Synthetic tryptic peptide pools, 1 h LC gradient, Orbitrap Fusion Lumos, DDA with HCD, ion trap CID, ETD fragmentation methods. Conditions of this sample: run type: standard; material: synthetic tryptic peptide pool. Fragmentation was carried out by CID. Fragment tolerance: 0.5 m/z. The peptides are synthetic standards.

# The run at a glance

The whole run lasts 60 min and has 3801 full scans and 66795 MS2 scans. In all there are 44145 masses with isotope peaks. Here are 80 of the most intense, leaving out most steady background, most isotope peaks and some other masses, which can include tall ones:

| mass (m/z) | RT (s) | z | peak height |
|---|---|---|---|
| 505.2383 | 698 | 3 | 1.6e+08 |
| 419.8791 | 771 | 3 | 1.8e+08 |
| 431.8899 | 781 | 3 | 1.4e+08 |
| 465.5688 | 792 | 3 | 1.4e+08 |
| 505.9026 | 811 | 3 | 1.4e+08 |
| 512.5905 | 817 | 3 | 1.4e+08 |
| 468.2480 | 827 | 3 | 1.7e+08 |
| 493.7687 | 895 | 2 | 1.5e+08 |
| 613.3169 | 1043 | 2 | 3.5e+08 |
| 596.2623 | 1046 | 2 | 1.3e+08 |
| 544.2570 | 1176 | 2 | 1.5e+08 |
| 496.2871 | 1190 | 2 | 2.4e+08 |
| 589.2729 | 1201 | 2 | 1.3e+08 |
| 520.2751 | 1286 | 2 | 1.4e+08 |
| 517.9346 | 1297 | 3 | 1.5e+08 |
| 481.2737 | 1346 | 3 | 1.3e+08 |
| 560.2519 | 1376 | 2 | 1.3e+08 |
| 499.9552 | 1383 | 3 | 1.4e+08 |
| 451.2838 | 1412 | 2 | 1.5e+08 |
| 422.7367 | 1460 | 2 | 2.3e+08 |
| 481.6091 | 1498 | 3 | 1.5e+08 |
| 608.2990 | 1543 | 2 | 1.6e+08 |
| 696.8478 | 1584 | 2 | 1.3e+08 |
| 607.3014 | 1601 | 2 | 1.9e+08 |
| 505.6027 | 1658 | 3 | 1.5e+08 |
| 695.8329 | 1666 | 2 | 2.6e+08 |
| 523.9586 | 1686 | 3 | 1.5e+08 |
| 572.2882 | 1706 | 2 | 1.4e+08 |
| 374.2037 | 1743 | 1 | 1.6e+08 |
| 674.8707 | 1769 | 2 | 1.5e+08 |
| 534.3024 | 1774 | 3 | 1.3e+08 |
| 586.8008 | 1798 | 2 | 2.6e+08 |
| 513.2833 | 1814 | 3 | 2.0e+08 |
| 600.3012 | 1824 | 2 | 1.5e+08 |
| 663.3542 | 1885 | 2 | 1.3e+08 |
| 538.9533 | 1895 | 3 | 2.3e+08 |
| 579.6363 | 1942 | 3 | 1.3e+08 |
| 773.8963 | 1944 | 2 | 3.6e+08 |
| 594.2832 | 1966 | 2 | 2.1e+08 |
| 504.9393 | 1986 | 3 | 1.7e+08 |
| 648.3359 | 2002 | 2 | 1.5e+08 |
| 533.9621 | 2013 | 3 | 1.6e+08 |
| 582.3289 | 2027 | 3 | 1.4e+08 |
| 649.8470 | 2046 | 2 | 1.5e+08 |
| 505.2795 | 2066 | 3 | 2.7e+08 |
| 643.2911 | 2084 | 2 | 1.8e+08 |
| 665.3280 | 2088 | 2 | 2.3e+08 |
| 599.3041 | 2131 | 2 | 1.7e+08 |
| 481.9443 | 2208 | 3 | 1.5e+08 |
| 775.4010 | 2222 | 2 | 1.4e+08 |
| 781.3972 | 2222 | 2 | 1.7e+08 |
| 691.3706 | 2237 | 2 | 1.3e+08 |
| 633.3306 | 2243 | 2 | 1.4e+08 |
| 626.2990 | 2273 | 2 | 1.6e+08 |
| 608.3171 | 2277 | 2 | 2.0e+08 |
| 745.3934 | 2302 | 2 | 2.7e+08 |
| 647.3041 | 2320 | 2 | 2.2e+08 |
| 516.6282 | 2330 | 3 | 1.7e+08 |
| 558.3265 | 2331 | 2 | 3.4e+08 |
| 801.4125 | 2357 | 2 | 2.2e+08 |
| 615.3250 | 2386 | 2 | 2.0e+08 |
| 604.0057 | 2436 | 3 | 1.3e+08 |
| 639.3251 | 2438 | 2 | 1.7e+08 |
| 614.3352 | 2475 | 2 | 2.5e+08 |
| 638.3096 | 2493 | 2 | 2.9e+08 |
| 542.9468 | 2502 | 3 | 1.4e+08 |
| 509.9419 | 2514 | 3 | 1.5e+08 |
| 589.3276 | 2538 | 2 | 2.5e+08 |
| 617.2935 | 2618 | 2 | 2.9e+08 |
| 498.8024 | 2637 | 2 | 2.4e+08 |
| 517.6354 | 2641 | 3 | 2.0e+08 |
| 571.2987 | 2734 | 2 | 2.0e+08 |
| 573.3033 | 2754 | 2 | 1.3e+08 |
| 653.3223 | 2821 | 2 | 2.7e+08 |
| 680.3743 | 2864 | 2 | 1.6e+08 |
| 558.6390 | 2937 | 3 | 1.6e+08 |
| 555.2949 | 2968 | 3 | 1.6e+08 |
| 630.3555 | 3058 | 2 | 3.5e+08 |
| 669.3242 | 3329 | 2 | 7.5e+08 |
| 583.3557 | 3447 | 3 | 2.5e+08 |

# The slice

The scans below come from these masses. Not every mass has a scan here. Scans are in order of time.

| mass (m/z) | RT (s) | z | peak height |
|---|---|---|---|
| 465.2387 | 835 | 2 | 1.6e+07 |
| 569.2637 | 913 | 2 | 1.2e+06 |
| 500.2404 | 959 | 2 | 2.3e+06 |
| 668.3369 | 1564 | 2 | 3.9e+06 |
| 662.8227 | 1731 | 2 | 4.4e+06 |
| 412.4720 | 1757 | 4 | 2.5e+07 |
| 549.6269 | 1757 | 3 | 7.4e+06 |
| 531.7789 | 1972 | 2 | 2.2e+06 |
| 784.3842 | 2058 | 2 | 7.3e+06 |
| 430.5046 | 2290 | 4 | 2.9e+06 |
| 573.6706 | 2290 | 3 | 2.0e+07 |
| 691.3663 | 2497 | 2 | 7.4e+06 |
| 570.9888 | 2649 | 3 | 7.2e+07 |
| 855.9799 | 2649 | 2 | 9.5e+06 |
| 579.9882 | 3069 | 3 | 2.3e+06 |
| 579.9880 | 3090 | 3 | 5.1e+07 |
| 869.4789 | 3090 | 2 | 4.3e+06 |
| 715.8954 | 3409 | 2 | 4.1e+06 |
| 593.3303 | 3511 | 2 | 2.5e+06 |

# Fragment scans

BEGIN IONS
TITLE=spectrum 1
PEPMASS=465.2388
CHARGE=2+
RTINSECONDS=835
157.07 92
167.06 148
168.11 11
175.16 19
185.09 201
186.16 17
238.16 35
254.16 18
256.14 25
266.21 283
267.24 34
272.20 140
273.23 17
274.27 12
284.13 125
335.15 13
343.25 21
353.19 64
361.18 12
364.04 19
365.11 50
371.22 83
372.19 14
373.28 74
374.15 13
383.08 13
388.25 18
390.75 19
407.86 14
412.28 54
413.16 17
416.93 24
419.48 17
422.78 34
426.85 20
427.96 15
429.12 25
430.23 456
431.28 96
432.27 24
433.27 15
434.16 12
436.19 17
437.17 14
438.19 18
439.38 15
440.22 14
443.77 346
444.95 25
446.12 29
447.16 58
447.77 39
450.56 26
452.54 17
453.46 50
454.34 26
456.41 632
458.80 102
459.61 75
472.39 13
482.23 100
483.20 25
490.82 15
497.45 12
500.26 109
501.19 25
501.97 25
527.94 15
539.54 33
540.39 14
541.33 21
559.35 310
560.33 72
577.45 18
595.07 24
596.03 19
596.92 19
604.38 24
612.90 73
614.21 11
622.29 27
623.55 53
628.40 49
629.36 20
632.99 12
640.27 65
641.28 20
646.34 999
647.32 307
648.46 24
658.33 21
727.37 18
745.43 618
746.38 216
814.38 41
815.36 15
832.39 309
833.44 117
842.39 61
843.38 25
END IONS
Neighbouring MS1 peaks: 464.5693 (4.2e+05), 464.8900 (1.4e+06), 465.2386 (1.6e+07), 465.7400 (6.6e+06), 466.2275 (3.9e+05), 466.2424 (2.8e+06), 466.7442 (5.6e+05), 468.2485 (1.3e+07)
Fragment annotation:
272.20 y2+
373.28 y3+
430.23 y4+
559.35 y5+
646.34 y6+
745.43 y7+
832.39 y8+
185.09 b2+
284.13 b3+
371.22 b4+
500.26 b5+
658.33 b7+
412.28 y4-H2O+
541.33 y5-H2O+
628.40 y6-H2O+
814.38 y8-H2O+
167.06 b2-H2O+
266.21 b3-H2O+
353.19 b4-H2O+
482.23 b5-H2O+
640.27 b7-H2O+
157.07 a2+
256.14 a3+
343.25 a4+
456.41 p-H2O++
372.19 b4+ M+1
374.15 y3+ M+1
413.16 y4-H2O+ M+1
431.28 y4+ M+1
483.20 b5-H2O+ M+1
501.19 b5+ M+1
560.33 y5+ M+1
641.28 b7-H2O+ M+1
647.32 y6+ M+1
746.38 y7+ M+1
815.36 y8-H2O+ M+1
833.44 y8+ M+1
Match: PSVSEGTPR
Estimated confidence: 99%

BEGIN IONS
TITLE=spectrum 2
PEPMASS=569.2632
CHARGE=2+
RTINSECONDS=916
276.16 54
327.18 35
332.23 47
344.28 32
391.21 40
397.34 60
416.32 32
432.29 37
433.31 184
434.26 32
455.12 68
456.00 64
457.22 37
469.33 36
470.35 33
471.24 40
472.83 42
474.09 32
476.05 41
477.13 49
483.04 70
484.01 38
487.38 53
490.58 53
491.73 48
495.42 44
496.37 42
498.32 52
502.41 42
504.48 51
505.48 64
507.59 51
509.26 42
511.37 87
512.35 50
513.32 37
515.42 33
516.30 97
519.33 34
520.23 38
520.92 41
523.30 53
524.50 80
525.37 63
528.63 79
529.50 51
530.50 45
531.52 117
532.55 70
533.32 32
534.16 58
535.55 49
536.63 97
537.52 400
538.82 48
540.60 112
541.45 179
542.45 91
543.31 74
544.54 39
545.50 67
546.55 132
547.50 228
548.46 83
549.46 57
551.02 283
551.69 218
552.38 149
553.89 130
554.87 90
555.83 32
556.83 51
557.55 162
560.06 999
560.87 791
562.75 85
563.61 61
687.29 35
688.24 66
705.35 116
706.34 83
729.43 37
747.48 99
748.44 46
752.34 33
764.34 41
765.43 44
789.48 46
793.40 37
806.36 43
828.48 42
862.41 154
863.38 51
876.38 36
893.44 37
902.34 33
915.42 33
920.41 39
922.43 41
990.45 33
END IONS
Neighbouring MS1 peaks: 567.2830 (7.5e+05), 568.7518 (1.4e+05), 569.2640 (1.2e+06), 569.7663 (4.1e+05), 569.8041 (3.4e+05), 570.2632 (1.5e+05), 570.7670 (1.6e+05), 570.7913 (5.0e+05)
Fragment annotation:
332.23 y3+
433.31 y4+
747.48 y7+
862.41 y8+
990.45 y10+
276.16 b3+
391.21 b4+
705.35 b7+
806.36 b8+
920.41 b9+
416.32 y4-NH3+
729.43 y7-H2O+
687.29 b7-H2O+
560.06 p-H2O++
434.26 y4+ M+1
748.44 y7+ M+1
863.38 y8+ M+1
Match: M(ox)GADSNITNKA
Estimated confidence: 99%

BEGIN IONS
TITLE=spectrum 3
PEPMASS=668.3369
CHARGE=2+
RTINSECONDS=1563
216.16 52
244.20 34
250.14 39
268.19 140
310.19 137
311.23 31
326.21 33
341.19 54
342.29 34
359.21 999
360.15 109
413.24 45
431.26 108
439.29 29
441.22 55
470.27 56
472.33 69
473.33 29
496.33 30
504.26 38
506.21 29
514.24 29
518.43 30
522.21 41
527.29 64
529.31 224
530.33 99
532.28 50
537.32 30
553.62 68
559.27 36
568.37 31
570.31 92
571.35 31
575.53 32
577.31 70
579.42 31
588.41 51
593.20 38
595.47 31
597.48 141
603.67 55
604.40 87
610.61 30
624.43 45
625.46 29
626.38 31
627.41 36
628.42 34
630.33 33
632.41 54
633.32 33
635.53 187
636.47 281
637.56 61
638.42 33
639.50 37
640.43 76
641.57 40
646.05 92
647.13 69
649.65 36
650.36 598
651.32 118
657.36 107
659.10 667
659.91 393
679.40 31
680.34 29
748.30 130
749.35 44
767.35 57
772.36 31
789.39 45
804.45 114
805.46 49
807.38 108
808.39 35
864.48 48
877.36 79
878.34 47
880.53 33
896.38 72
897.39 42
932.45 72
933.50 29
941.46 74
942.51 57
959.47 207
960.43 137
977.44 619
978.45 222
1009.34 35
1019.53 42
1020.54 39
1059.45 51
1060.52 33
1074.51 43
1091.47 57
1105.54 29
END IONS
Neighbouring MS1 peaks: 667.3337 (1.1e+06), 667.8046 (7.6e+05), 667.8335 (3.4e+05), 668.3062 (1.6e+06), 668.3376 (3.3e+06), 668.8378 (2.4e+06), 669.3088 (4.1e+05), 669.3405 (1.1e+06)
Fragment annotation:
359.21 y3+
472.33 y4+
529.31 y5+
657.36 y6+
804.45 y7+
932.45 y8+
1019.53 y9+
597.48 y11++
532.28 b6+
679.40 b7+
807.38 b8+
864.48 b9+
977.44 b10+
1074.51 b11+
341.19 y3-H2O+
514.24 b6-H2O+
789.39 b8-H2O+
959.47 b10-H2O+
659.10 p-H2O++
360.15 y3+ M+1
473.33 y4+ M+1
530.33 y5+ M+1
805.46 y7+ M+1
808.39 b8+ M+1
933.50 y8+ M+1
978.45 b10+ M+1
Match: AASSSQFQGLPSR
Estimated confidence: 99%

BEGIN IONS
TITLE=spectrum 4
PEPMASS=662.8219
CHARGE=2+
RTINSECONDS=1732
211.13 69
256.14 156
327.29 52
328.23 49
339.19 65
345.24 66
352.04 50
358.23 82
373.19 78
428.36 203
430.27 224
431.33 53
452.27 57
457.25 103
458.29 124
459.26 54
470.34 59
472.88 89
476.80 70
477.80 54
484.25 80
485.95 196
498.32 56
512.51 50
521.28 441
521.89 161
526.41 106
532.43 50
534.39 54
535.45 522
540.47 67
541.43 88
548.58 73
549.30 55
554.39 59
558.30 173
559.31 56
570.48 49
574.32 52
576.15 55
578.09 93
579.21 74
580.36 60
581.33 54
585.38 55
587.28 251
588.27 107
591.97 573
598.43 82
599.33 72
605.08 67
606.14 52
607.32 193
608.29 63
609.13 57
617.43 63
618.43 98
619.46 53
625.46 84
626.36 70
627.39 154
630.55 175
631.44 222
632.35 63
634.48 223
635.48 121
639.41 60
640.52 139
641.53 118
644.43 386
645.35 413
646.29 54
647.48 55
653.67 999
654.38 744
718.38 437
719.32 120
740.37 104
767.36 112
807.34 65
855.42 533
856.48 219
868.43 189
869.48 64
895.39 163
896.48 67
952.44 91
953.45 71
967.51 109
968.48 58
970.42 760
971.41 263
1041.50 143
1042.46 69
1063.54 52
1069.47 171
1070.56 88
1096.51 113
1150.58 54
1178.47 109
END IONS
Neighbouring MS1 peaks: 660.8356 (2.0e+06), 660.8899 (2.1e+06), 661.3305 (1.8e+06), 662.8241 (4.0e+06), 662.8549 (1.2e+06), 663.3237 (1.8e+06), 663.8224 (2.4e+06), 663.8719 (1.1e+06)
Fragment annotation:
373.19 y3+
430.27 y4+
558.30 y5+
718.38 y6+
855.42 y7+
428.36 y7++
970.42 y8+
485.95 y8++
1069.47 y9+
535.45 y9++
591.97 y10++
627.39 y11++
256.14 b3+
470.34 b5+
607.32 b6+
767.36 b7+
895.39 b8+
952.44 b9+
1150.58 b11+
452.27 b5-H2O+
327.29 a4+
653.67 p-H2O++
431.33 y4+ M+1
559.31 y5+ M+1
608.29 b6+ M+1
719.32 y6+ M+1
856.48 y7+ M+1
896.48 b8+ M+1
971.41 y8+ M+1
1070.56 y9+ M+1
Match: AALVDHC(cam)QGPTR
Estimated confidence: 90%

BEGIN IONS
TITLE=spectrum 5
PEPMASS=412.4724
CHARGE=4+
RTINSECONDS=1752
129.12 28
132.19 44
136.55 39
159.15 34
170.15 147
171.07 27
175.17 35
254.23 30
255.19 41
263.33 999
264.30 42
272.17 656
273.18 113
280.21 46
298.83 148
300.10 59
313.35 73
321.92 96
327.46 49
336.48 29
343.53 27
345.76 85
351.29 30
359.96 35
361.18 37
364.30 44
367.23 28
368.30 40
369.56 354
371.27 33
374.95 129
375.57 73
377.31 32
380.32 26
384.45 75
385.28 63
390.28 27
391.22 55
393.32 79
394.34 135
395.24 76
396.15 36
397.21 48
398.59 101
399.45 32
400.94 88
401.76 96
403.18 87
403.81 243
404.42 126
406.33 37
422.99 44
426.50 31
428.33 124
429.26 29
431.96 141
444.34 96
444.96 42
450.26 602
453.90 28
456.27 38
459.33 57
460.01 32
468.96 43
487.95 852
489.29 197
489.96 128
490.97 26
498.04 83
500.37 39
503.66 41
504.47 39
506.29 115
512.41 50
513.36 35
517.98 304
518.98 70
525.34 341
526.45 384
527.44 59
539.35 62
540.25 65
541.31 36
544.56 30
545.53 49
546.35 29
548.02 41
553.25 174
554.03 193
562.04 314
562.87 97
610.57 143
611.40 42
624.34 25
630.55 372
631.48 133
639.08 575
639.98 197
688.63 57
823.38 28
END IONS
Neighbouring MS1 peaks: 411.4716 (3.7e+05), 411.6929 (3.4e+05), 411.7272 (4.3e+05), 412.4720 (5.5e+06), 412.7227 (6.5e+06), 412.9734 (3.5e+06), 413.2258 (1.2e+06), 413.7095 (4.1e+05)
Fragment annotation:
175.17 y1+
272.17 y2+
371.27 y3+
525.34 y5+
263.33 y5++
298.83 y6++
431.96 y8++
489.29 y9++
450.26 y12+++
487.95 y13+++
300.10 b2+
526.45 b8++
562.04 b9++
639.08 b11++
428.33 y4+ or b3+
610.57 y11++ or b10++
Match: WIKEIDEHAPGVPR
Estimated confidence: 99%

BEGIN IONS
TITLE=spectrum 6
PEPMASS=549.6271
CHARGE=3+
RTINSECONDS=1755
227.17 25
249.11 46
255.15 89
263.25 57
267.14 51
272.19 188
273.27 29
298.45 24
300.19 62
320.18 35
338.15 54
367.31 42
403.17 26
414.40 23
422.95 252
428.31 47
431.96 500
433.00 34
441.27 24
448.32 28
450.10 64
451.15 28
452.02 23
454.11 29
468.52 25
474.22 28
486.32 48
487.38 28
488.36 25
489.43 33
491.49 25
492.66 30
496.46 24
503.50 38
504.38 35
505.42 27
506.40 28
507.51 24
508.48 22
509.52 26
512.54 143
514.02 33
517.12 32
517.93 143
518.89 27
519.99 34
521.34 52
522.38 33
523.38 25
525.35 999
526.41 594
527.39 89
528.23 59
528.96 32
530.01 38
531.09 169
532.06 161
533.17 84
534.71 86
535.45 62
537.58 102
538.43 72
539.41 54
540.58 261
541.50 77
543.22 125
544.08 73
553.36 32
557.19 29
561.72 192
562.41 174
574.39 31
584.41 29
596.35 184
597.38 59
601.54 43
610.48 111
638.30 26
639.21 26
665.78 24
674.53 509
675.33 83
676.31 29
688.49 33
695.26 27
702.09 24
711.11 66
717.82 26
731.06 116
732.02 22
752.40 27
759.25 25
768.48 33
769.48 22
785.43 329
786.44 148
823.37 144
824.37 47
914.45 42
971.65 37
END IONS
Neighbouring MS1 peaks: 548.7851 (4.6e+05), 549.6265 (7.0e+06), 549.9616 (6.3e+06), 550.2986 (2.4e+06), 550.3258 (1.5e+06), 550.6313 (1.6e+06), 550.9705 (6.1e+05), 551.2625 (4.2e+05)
The same neutral mass as scan 5, in a different charge state and at about the same time. The peaks in common include that scan's b2+, b9++, y2+, y5+ and y8++.
Fragment annotation:
272.19 y2+
525.35 y5+
596.35 y6+
431.96 y8++
674.53 y12++
731.06 y13++
300.19 b2+
785.43 b6+
914.45 b7+
561.72 b9++
255.15 y2-NH3+
422.95 y8-H2O++
610.48 y11++ or b10++
597.38 y6+ M+1
786.44 b6+ M+1
Match: WIKEIDEHAPGVPR
Estimated confidence: 99%

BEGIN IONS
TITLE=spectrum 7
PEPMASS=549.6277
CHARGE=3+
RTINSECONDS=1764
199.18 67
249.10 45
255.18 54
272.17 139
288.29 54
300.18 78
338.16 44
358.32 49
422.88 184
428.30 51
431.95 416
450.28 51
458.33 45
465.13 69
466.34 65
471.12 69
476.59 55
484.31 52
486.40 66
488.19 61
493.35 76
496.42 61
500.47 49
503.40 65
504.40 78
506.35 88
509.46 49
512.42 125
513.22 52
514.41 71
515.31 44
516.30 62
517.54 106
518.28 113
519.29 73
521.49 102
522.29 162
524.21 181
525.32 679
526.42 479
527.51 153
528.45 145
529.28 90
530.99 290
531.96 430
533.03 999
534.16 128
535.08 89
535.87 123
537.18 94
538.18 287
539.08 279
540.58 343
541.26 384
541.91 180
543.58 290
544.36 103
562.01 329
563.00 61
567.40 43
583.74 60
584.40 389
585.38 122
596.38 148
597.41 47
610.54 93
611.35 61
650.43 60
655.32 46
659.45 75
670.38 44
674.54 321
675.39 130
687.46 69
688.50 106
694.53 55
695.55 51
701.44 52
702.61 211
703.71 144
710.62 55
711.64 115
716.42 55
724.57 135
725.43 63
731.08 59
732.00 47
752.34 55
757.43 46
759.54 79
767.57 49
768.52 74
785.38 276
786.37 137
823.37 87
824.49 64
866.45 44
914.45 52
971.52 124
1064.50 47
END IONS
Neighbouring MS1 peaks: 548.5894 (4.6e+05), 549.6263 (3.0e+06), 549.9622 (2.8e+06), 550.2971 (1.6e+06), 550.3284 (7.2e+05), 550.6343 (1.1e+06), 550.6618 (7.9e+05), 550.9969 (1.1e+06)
The same neutral mass as scan 5, in a different charge state and at about the same time. Recurring here: scan 5's b2+, b9++, y2+, y5+ and y8++.
Fragment annotation:
272.17 y2+
525.32 y5+
596.38 y6+
431.95 y8++
674.54 y12++
731.08 y13++
300.18 b2+
670.38 b5+
785.38 b6+
914.45 b7+
562.01 b9++
688.50 b12++
422.88 y8-H2O++
610.54 y11++ or b10++
597.41 y6+ M+1
786.37 b6+ M+1
Match: WIKEIDEHAPGVPR
Estimated confidence: 99%

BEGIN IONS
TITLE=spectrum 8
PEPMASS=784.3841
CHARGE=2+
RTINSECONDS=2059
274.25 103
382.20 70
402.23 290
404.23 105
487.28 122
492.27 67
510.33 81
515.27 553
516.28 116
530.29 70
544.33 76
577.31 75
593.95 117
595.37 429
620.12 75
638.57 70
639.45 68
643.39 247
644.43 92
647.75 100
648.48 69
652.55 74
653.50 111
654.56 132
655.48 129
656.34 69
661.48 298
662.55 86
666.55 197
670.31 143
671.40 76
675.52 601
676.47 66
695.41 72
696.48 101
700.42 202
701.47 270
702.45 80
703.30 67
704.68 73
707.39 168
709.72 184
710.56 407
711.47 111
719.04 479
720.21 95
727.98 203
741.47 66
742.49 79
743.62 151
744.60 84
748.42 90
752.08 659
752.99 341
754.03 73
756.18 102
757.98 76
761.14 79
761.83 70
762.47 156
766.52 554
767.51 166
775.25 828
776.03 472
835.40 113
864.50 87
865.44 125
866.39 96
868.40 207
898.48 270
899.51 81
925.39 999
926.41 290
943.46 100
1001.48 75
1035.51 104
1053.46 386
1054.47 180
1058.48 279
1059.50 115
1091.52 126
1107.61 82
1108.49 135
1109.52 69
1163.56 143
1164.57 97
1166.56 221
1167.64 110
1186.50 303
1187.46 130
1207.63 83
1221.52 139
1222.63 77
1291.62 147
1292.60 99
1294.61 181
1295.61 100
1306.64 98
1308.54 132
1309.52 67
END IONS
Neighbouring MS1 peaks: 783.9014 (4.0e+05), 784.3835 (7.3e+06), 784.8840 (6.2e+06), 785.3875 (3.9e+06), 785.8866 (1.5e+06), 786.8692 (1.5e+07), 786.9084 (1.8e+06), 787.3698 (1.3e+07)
Fragment annotation:
382.20 y3+
510.33 y4+
670.31 y5+
868.40 y7+
925.39 y8+
1053.46 y9+
1166.56 y10+
1294.61 y11+
727.98 y12++
274.25 b2+
402.23 b3+
515.27 b4+
643.39 b5+
700.42 b6+
898.48 b8+
1058.48 b9+
1186.50 b10+
675.52 b11++
492.27 y4-H2O+
1035.51 y9-H2O+
487.28 a4+
719.04 b12++ or y12-H2O++
775.25 p-H2O++
516.28 b4+ M+1
644.43 b5+ M+1
671.40 y5+ M+1
899.51 b8+ M+1
926.41 y8+ M+1
1054.47 y9+ M+1
1059.50 b9+ M+1
1167.64 y10+ M+1
1187.46 b10+ M+1
1295.61 y11+ M+1
Match: LC(cam)QLKGPTC(cam)QYSL
Estimated confidence: 99%

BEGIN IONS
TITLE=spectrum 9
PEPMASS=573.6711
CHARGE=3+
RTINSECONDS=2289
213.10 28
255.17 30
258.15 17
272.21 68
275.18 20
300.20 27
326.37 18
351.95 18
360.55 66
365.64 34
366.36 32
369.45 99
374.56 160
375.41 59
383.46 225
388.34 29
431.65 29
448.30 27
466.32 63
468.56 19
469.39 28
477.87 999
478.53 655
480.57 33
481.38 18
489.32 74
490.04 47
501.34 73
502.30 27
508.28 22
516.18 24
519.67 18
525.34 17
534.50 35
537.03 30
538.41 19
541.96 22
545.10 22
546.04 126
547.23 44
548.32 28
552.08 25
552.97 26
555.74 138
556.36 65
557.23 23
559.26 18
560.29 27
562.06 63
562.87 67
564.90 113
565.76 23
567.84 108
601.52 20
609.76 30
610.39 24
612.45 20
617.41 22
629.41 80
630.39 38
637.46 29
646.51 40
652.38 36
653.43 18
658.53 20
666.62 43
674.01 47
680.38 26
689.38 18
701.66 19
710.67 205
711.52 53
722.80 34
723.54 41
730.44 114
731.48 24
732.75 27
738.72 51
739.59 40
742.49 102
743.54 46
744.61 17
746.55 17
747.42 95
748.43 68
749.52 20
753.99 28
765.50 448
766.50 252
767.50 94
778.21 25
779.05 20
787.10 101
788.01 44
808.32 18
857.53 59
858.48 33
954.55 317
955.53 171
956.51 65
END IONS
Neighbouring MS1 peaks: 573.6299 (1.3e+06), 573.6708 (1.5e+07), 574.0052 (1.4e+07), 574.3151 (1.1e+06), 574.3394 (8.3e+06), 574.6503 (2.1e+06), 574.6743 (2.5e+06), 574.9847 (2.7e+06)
Fragment annotation:
275.18 y2+
388.34 y3+
501.34 y4+
629.41 y5+
742.49 y6+
857.53 y7+
954.55 y8+
477.87 y8++
710.67 y12++
300.20 b2+
652.38 b5+
765.50 b6+
383.46 b6++
489.32 b8++
546.04 b9++
787.10 b13++
747.42 b6-H2O+
272.21 a2+
567.84 p-H2O+++
502.30 y4+ M+1
630.39 y5+ M+1
653.43 b5+ M+1
743.54 y6+ M+1
766.50 b6+ M+1
858.48 y7+ M+1
955.53 y8+ M+1
Match: WIKHSLPDIQLLQK
Estimated confidence: 99%

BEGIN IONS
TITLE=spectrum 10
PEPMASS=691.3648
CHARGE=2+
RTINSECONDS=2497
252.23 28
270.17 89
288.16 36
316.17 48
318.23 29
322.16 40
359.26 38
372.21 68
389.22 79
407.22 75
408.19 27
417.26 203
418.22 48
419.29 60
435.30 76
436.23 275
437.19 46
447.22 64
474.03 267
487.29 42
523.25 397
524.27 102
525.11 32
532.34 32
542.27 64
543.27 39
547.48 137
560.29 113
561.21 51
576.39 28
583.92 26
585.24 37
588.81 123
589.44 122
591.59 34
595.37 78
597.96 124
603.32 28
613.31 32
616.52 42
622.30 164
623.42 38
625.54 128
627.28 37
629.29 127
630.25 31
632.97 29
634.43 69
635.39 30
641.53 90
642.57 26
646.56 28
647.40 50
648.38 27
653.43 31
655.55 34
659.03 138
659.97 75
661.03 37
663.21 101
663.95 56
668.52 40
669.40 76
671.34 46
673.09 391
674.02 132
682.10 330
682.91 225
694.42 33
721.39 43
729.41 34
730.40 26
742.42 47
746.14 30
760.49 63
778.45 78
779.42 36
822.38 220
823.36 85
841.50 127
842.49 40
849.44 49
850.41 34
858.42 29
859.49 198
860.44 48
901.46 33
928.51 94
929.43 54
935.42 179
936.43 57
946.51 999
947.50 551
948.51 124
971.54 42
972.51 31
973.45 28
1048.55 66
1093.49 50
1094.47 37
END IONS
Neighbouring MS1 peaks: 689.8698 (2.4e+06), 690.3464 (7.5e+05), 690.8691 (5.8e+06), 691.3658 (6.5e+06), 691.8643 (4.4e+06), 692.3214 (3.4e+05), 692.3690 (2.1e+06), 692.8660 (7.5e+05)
Fragment annotation:
322.16 y2+
436.23 y3+
523.25 y4+
622.30 y5+
822.38 y7+
935.42 y8+
1048.55 y9+
447.22 b4+
560.29 b5+
760.49 b7+
859.49 b8+
946.51 b9+
316.17 b3-H2O+
542.27 b5-H2O+
671.34 b6-H2O+
742.42 b7-H2O+
841.50 b8-H2O+
928.51 b9-H2O+
419.29 a4+
532.34 a5+
682.10 p-H2O++
437.19 y3+ M+1
524.27 y4+ M+1
561.21 b5+ M+1
623.42 y5+ M+1
823.36 y7+ M+1
842.49 b8-H2O+ M+1
860.44 b8+ M+1
929.43 b9-H2O+ M+1
936.43 y8+ M+1
947.50 b9+ M+1
Match: FSVIIEAVSNM(ox)R
Estimated confidence: 99%

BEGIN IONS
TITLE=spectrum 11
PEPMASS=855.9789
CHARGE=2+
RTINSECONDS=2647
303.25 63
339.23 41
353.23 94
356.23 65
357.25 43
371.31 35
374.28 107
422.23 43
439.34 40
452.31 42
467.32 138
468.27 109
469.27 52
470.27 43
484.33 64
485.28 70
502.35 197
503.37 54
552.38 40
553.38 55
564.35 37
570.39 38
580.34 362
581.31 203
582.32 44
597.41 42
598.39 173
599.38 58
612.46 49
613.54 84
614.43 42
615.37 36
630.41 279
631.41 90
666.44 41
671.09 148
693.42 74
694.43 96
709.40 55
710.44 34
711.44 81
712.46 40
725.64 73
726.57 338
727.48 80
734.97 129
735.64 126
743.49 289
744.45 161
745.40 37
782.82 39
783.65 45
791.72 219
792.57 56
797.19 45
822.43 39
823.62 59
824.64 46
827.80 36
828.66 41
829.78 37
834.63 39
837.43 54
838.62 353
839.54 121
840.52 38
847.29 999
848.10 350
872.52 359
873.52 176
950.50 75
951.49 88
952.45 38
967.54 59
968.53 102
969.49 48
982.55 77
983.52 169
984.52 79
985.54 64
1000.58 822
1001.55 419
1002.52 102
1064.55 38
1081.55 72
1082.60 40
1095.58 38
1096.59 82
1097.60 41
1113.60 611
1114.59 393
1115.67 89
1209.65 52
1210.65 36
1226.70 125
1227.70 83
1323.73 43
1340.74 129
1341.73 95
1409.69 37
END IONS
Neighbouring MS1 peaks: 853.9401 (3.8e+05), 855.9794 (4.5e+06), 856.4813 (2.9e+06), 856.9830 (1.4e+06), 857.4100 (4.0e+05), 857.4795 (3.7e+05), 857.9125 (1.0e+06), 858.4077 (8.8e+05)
Fragment annotation:
303.25 y2+
374.28 y3+
502.35 y4+
630.41 y5+
743.49 y6+
872.52 y7+
1000.58 y8+
1113.60 y9+
1226.70 y10+
1340.74 y11+
671.09 y11++
734.97 y12++
791.72 y13++
371.31 b3+
598.39 b5+
711.44 b6+
968.53 b8+
1081.55 b9+
1209.65 b10+
356.23 y3-H2O+
484.33 y4-H2O+
612.46 y5-H2O+
982.55 y8-H2O+
983.52 y8-NH3+
1095.58 y9-H2O+
1096.59 y9-NH3+
1323.73 y11-NH3+
353.23 b3-H2O+
467.32 b4-H2O+
580.34 b5-H2O+
693.42 b6-H2O+
694.43 b6-NH3+
822.43 b7-NH3+
950.50 b8-H2O+
951.49 b8-NH3+
1064.55 b9-NH3+
570.39 a5+
847.29 p-H2O++
503.37 y4+ M+1
599.38 b5+ M+1
631.41 y5+ M+1
712.46 b6+ M+1
744.45 y6+ M+1
873.52 y7+ M+1
952.45 b8-NH3+ M+1
969.49 b8+ M+1
984.52 y8-NH3+ M+1
1001.55 y8+ M+1
1082.60 b9+ M+1
1097.60 y9-NH3+ M+1
1114.59 y9+ M+1
1210.65 b10+ M+1
1227.70 y10+ M+1
1341.73 y11+ M+1
Match: ELQNLIQELQQARK
Estimated confidence: 99%

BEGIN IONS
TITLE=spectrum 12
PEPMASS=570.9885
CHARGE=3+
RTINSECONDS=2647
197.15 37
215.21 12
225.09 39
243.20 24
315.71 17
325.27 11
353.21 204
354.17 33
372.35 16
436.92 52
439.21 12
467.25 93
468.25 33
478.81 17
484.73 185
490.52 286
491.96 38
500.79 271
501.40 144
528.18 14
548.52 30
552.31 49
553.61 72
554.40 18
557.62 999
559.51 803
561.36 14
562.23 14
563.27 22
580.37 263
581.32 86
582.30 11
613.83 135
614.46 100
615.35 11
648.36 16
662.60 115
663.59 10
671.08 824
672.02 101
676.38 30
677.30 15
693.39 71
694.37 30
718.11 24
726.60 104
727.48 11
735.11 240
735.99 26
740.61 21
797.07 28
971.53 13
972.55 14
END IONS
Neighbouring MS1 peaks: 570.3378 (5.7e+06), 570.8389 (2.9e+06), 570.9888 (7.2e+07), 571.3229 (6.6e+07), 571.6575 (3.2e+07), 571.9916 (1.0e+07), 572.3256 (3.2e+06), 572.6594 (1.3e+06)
Fragment annotation:
436.92 y7++
500.79 y8++
557.62 y9++
613.83 y10++
671.08 y11++
735.11 y12++
490.52 y12+++
243.20 b2+
484.73 b8++
491.96 y8-H2O++
548.52 y9-H2O++
225.09 b2-H2O+
353.21 b3-H2O+
467.25 b4-H2O+
580.37 b5-H2O+
693.39 b6-H2O+
Match: ELQNLIQELQQARK
Estimated confidence: 99%

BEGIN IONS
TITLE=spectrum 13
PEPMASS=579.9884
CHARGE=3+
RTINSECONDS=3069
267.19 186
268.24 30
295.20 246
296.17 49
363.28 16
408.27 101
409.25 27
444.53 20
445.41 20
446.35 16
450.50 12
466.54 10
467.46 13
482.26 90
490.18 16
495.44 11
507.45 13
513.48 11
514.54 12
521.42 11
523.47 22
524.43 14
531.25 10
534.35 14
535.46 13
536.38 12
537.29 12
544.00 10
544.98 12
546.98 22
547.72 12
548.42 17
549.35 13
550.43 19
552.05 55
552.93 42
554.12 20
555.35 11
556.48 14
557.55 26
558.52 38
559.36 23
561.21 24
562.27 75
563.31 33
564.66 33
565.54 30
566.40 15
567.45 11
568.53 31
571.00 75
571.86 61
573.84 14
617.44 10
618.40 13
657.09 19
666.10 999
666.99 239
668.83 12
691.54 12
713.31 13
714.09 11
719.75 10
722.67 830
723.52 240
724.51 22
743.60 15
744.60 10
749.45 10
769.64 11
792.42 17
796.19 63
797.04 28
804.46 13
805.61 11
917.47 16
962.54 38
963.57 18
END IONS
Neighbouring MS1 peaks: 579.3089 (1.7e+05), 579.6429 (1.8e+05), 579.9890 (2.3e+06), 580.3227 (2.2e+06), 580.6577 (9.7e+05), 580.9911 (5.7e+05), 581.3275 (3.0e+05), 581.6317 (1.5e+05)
Fragment annotation:
666.10 y11++
722.67 y12++
482.26 y12+++
295.20 b2+
408.27 b3+
267.19 a2+
409.25 b3+ M+1
Match: FFLPQTLSWAPRFK
Estimated confidence: 99%

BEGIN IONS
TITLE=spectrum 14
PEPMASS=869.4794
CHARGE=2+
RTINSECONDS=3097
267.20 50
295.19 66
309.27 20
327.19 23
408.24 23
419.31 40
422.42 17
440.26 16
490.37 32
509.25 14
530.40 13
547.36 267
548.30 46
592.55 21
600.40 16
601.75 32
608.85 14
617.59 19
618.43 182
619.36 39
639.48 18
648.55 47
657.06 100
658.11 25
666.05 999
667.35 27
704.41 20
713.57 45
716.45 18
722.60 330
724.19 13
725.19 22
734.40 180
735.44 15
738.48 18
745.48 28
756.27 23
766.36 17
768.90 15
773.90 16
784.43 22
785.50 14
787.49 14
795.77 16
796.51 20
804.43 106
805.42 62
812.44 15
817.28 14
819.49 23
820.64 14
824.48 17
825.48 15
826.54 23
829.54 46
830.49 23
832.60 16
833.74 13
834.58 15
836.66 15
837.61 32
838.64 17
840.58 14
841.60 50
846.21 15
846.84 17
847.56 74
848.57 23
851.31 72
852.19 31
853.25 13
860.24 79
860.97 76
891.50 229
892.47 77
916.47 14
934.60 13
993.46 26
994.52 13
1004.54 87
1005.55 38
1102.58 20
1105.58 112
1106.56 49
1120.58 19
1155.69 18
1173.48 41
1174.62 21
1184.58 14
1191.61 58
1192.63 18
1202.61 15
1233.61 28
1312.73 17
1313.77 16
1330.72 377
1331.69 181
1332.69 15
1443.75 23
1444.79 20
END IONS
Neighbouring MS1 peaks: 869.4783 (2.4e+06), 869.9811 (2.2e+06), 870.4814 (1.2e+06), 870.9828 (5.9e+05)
The same neutral mass as scan 13, at another charge and at about the same time. The peaks in common include that scan's b2+, b3+, y11++ and y12++.
Fragment annotation:
547.36 y4+
618.43 y5+
804.43 y6+
891.50 y7+
1004.54 y8+
1105.58 y9+
1233.61 y10+
1330.72 y11+
666.05 y11++
1443.75 y12+
722.60 y12++
295.19 b2+
408.24 b3+
734.40 b6+
847.56 b7+
1191.61 b10+
657.06 y11-H2O++
829.54 b7-H2O+
1102.58 b9-H2O+
267.20 a2+
819.49 a7+
548.30 y4+ M+1
619.36 y5+ M+1
735.44 b6+ M+1
805.42 y6+ M+1
848.57 b7+ M+1
892.47 y7+ M+1
1005.55 y8+ M+1
1106.56 y9+ M+1
1192.63 b10+ M+1
1331.69 y11+ M+1
Match: FFLPQTLSWAPRFK
Estimated confidence: 99%

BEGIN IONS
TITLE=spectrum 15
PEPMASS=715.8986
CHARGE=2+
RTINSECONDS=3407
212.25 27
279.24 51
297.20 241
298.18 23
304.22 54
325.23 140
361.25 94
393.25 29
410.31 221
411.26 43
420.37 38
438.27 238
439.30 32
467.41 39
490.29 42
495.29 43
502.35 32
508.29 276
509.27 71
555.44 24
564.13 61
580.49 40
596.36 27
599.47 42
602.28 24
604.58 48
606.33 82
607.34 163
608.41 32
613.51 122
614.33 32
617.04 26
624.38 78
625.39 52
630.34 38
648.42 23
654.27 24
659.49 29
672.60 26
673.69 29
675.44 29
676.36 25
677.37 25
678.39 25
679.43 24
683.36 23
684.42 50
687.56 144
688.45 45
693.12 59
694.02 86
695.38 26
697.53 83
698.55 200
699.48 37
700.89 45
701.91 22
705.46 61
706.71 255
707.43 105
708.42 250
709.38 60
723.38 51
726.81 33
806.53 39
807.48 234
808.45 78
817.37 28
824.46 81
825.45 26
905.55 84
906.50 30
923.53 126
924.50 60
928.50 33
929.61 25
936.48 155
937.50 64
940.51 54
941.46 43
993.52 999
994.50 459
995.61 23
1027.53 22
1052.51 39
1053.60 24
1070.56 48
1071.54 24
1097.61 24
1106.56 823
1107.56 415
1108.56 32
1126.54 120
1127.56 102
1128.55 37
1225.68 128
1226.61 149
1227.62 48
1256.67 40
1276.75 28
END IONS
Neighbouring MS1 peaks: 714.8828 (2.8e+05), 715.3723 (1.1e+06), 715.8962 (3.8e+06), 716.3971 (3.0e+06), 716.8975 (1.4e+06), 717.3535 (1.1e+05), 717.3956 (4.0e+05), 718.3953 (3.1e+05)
Fragment annotation:
361.25 y2+
508.29 y3+
607.34 y4+
708.42 y5+
807.48 y6+
936.48 y7+
993.52 y8+
1106.56 y9+
1276.75 y11+
687.56 y12++
212.25 b3+
325.23 b4+
438.27 b5+
495.29 b6+
624.38 b7+
723.38 b8+
824.46 b9+
923.53 b10+
1070.56 b11+
1256.67 b12+
490.29 y3-H2O+
606.33 b7-H2O+
705.46 b8-H2O+
806.53 b9-H2O+
905.55 b10-H2O+
1052.51 b11-H2O+
297.20 a4+
410.31 a5+
596.36 a7+
695.38 a8+
706.71 p-H2O++
439.30 b5+ M+1
509.27 y3+ M+1
608.41 y4+ M+1
709.38 y5+ M+1
808.45 y6+ M+1
825.45 b9+ M+1
906.50 b10-H2O+ M+1
924.50 b10+ M+1
937.50 y7+ M+1
994.50 y8+ M+1
1053.60 b11-H2O+ M+1
1071.54 b11+ M+1
1107.56 y9+ M+1
Match: GPGILGEVTVFWR
Estimated confidence: 90%

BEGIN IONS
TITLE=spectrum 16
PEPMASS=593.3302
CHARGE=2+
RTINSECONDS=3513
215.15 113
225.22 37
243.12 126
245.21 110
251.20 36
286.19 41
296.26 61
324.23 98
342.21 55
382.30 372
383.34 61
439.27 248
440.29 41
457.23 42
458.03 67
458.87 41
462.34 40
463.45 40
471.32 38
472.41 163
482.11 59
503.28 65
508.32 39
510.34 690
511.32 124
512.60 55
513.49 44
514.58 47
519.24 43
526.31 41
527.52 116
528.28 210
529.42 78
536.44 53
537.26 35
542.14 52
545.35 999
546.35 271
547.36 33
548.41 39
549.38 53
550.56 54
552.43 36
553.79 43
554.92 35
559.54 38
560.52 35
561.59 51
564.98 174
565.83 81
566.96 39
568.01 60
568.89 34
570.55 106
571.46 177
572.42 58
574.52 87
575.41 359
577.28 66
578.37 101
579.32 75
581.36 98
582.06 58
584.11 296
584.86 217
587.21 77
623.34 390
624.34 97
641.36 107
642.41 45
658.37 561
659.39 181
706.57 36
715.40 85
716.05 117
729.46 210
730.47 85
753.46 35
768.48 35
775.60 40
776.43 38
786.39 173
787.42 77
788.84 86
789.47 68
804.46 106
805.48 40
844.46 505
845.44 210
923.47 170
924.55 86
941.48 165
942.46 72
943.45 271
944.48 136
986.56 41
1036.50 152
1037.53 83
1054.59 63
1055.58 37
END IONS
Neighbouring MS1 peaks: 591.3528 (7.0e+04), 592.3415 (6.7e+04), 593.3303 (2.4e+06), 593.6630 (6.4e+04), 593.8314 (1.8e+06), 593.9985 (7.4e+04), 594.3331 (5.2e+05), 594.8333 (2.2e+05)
Fragment annotation:
245.21 y2+
382.30 y3+
545.35 y4+
658.37 y5+
729.46 y6+
844.46 y7+
943.45 y8+
472.41 y8++
243.12 b2+
342.21 b3+
457.23 b4+
528.28 b5+
641.36 b6+
804.46 b7+
941.48 b8+
1054.59 b9+
225.22 b2-H2O+
324.23 b3-H2O+
439.27 b4-H2O+
510.34 b5-H2O+
623.34 b6-H2O+
786.39 b7-H2O+
923.47 b8-H2O+
1036.50 b9-H2O+
215.15 a2+
383.34 y3+ M+1
440.29 b4-H2O+ M+1
511.32 b5-H2O+ M+1
529.42 b5+ M+1
546.35 y4+ M+1
624.34 b6-H2O+ M+1
642.41 b6+ M+1
659.39 y5+ M+1
730.47 y6+ M+1
787.42 b7-H2O+ M+1
805.48 b7+ M+1
845.44 y7+ M+1
924.55 b8-H2O+ M+1
942.46 b8+ M+1
944.48 y8+ M+1
1037.53 b9-H2O+ M+1
1055.58 b9+ M+1
Match: ELVDALYHLL
Estimated confidence: 99%

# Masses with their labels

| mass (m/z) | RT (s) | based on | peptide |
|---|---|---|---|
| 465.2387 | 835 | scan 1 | PSVSEGTPR |
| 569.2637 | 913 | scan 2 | M(ox)GADSNITNKA |
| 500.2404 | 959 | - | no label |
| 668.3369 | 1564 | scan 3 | AASSSQFQGLPSR |
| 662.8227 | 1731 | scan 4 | AALVDHC(cam)QGPTR |
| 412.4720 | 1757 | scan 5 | WIKEIDEHAPGVPR |
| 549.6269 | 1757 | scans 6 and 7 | WIKEIDEHAPGVPR |
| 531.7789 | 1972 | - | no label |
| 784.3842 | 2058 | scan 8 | LC(cam)QLKGPTC(cam)QYSL |
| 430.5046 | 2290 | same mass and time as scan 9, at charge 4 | WIKHSLPDIQLLQK |
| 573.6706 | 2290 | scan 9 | WIKHSLPDIQLLQK |
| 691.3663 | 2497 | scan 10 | FSVIIEAVSNM(ox)R |
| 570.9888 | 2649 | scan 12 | ELQNLIQELQQARK |
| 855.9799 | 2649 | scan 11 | ELQNLIQELQQARK |
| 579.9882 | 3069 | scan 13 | FFLPQTLSWAPRFK |
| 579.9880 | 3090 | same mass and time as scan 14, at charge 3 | FFLPQTLSWAPRFK |
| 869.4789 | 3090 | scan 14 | FFLPQTLSWAPRFK |
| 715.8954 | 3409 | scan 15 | GPGILGEVTVFWR |
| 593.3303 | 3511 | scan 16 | ELVDALYHLL |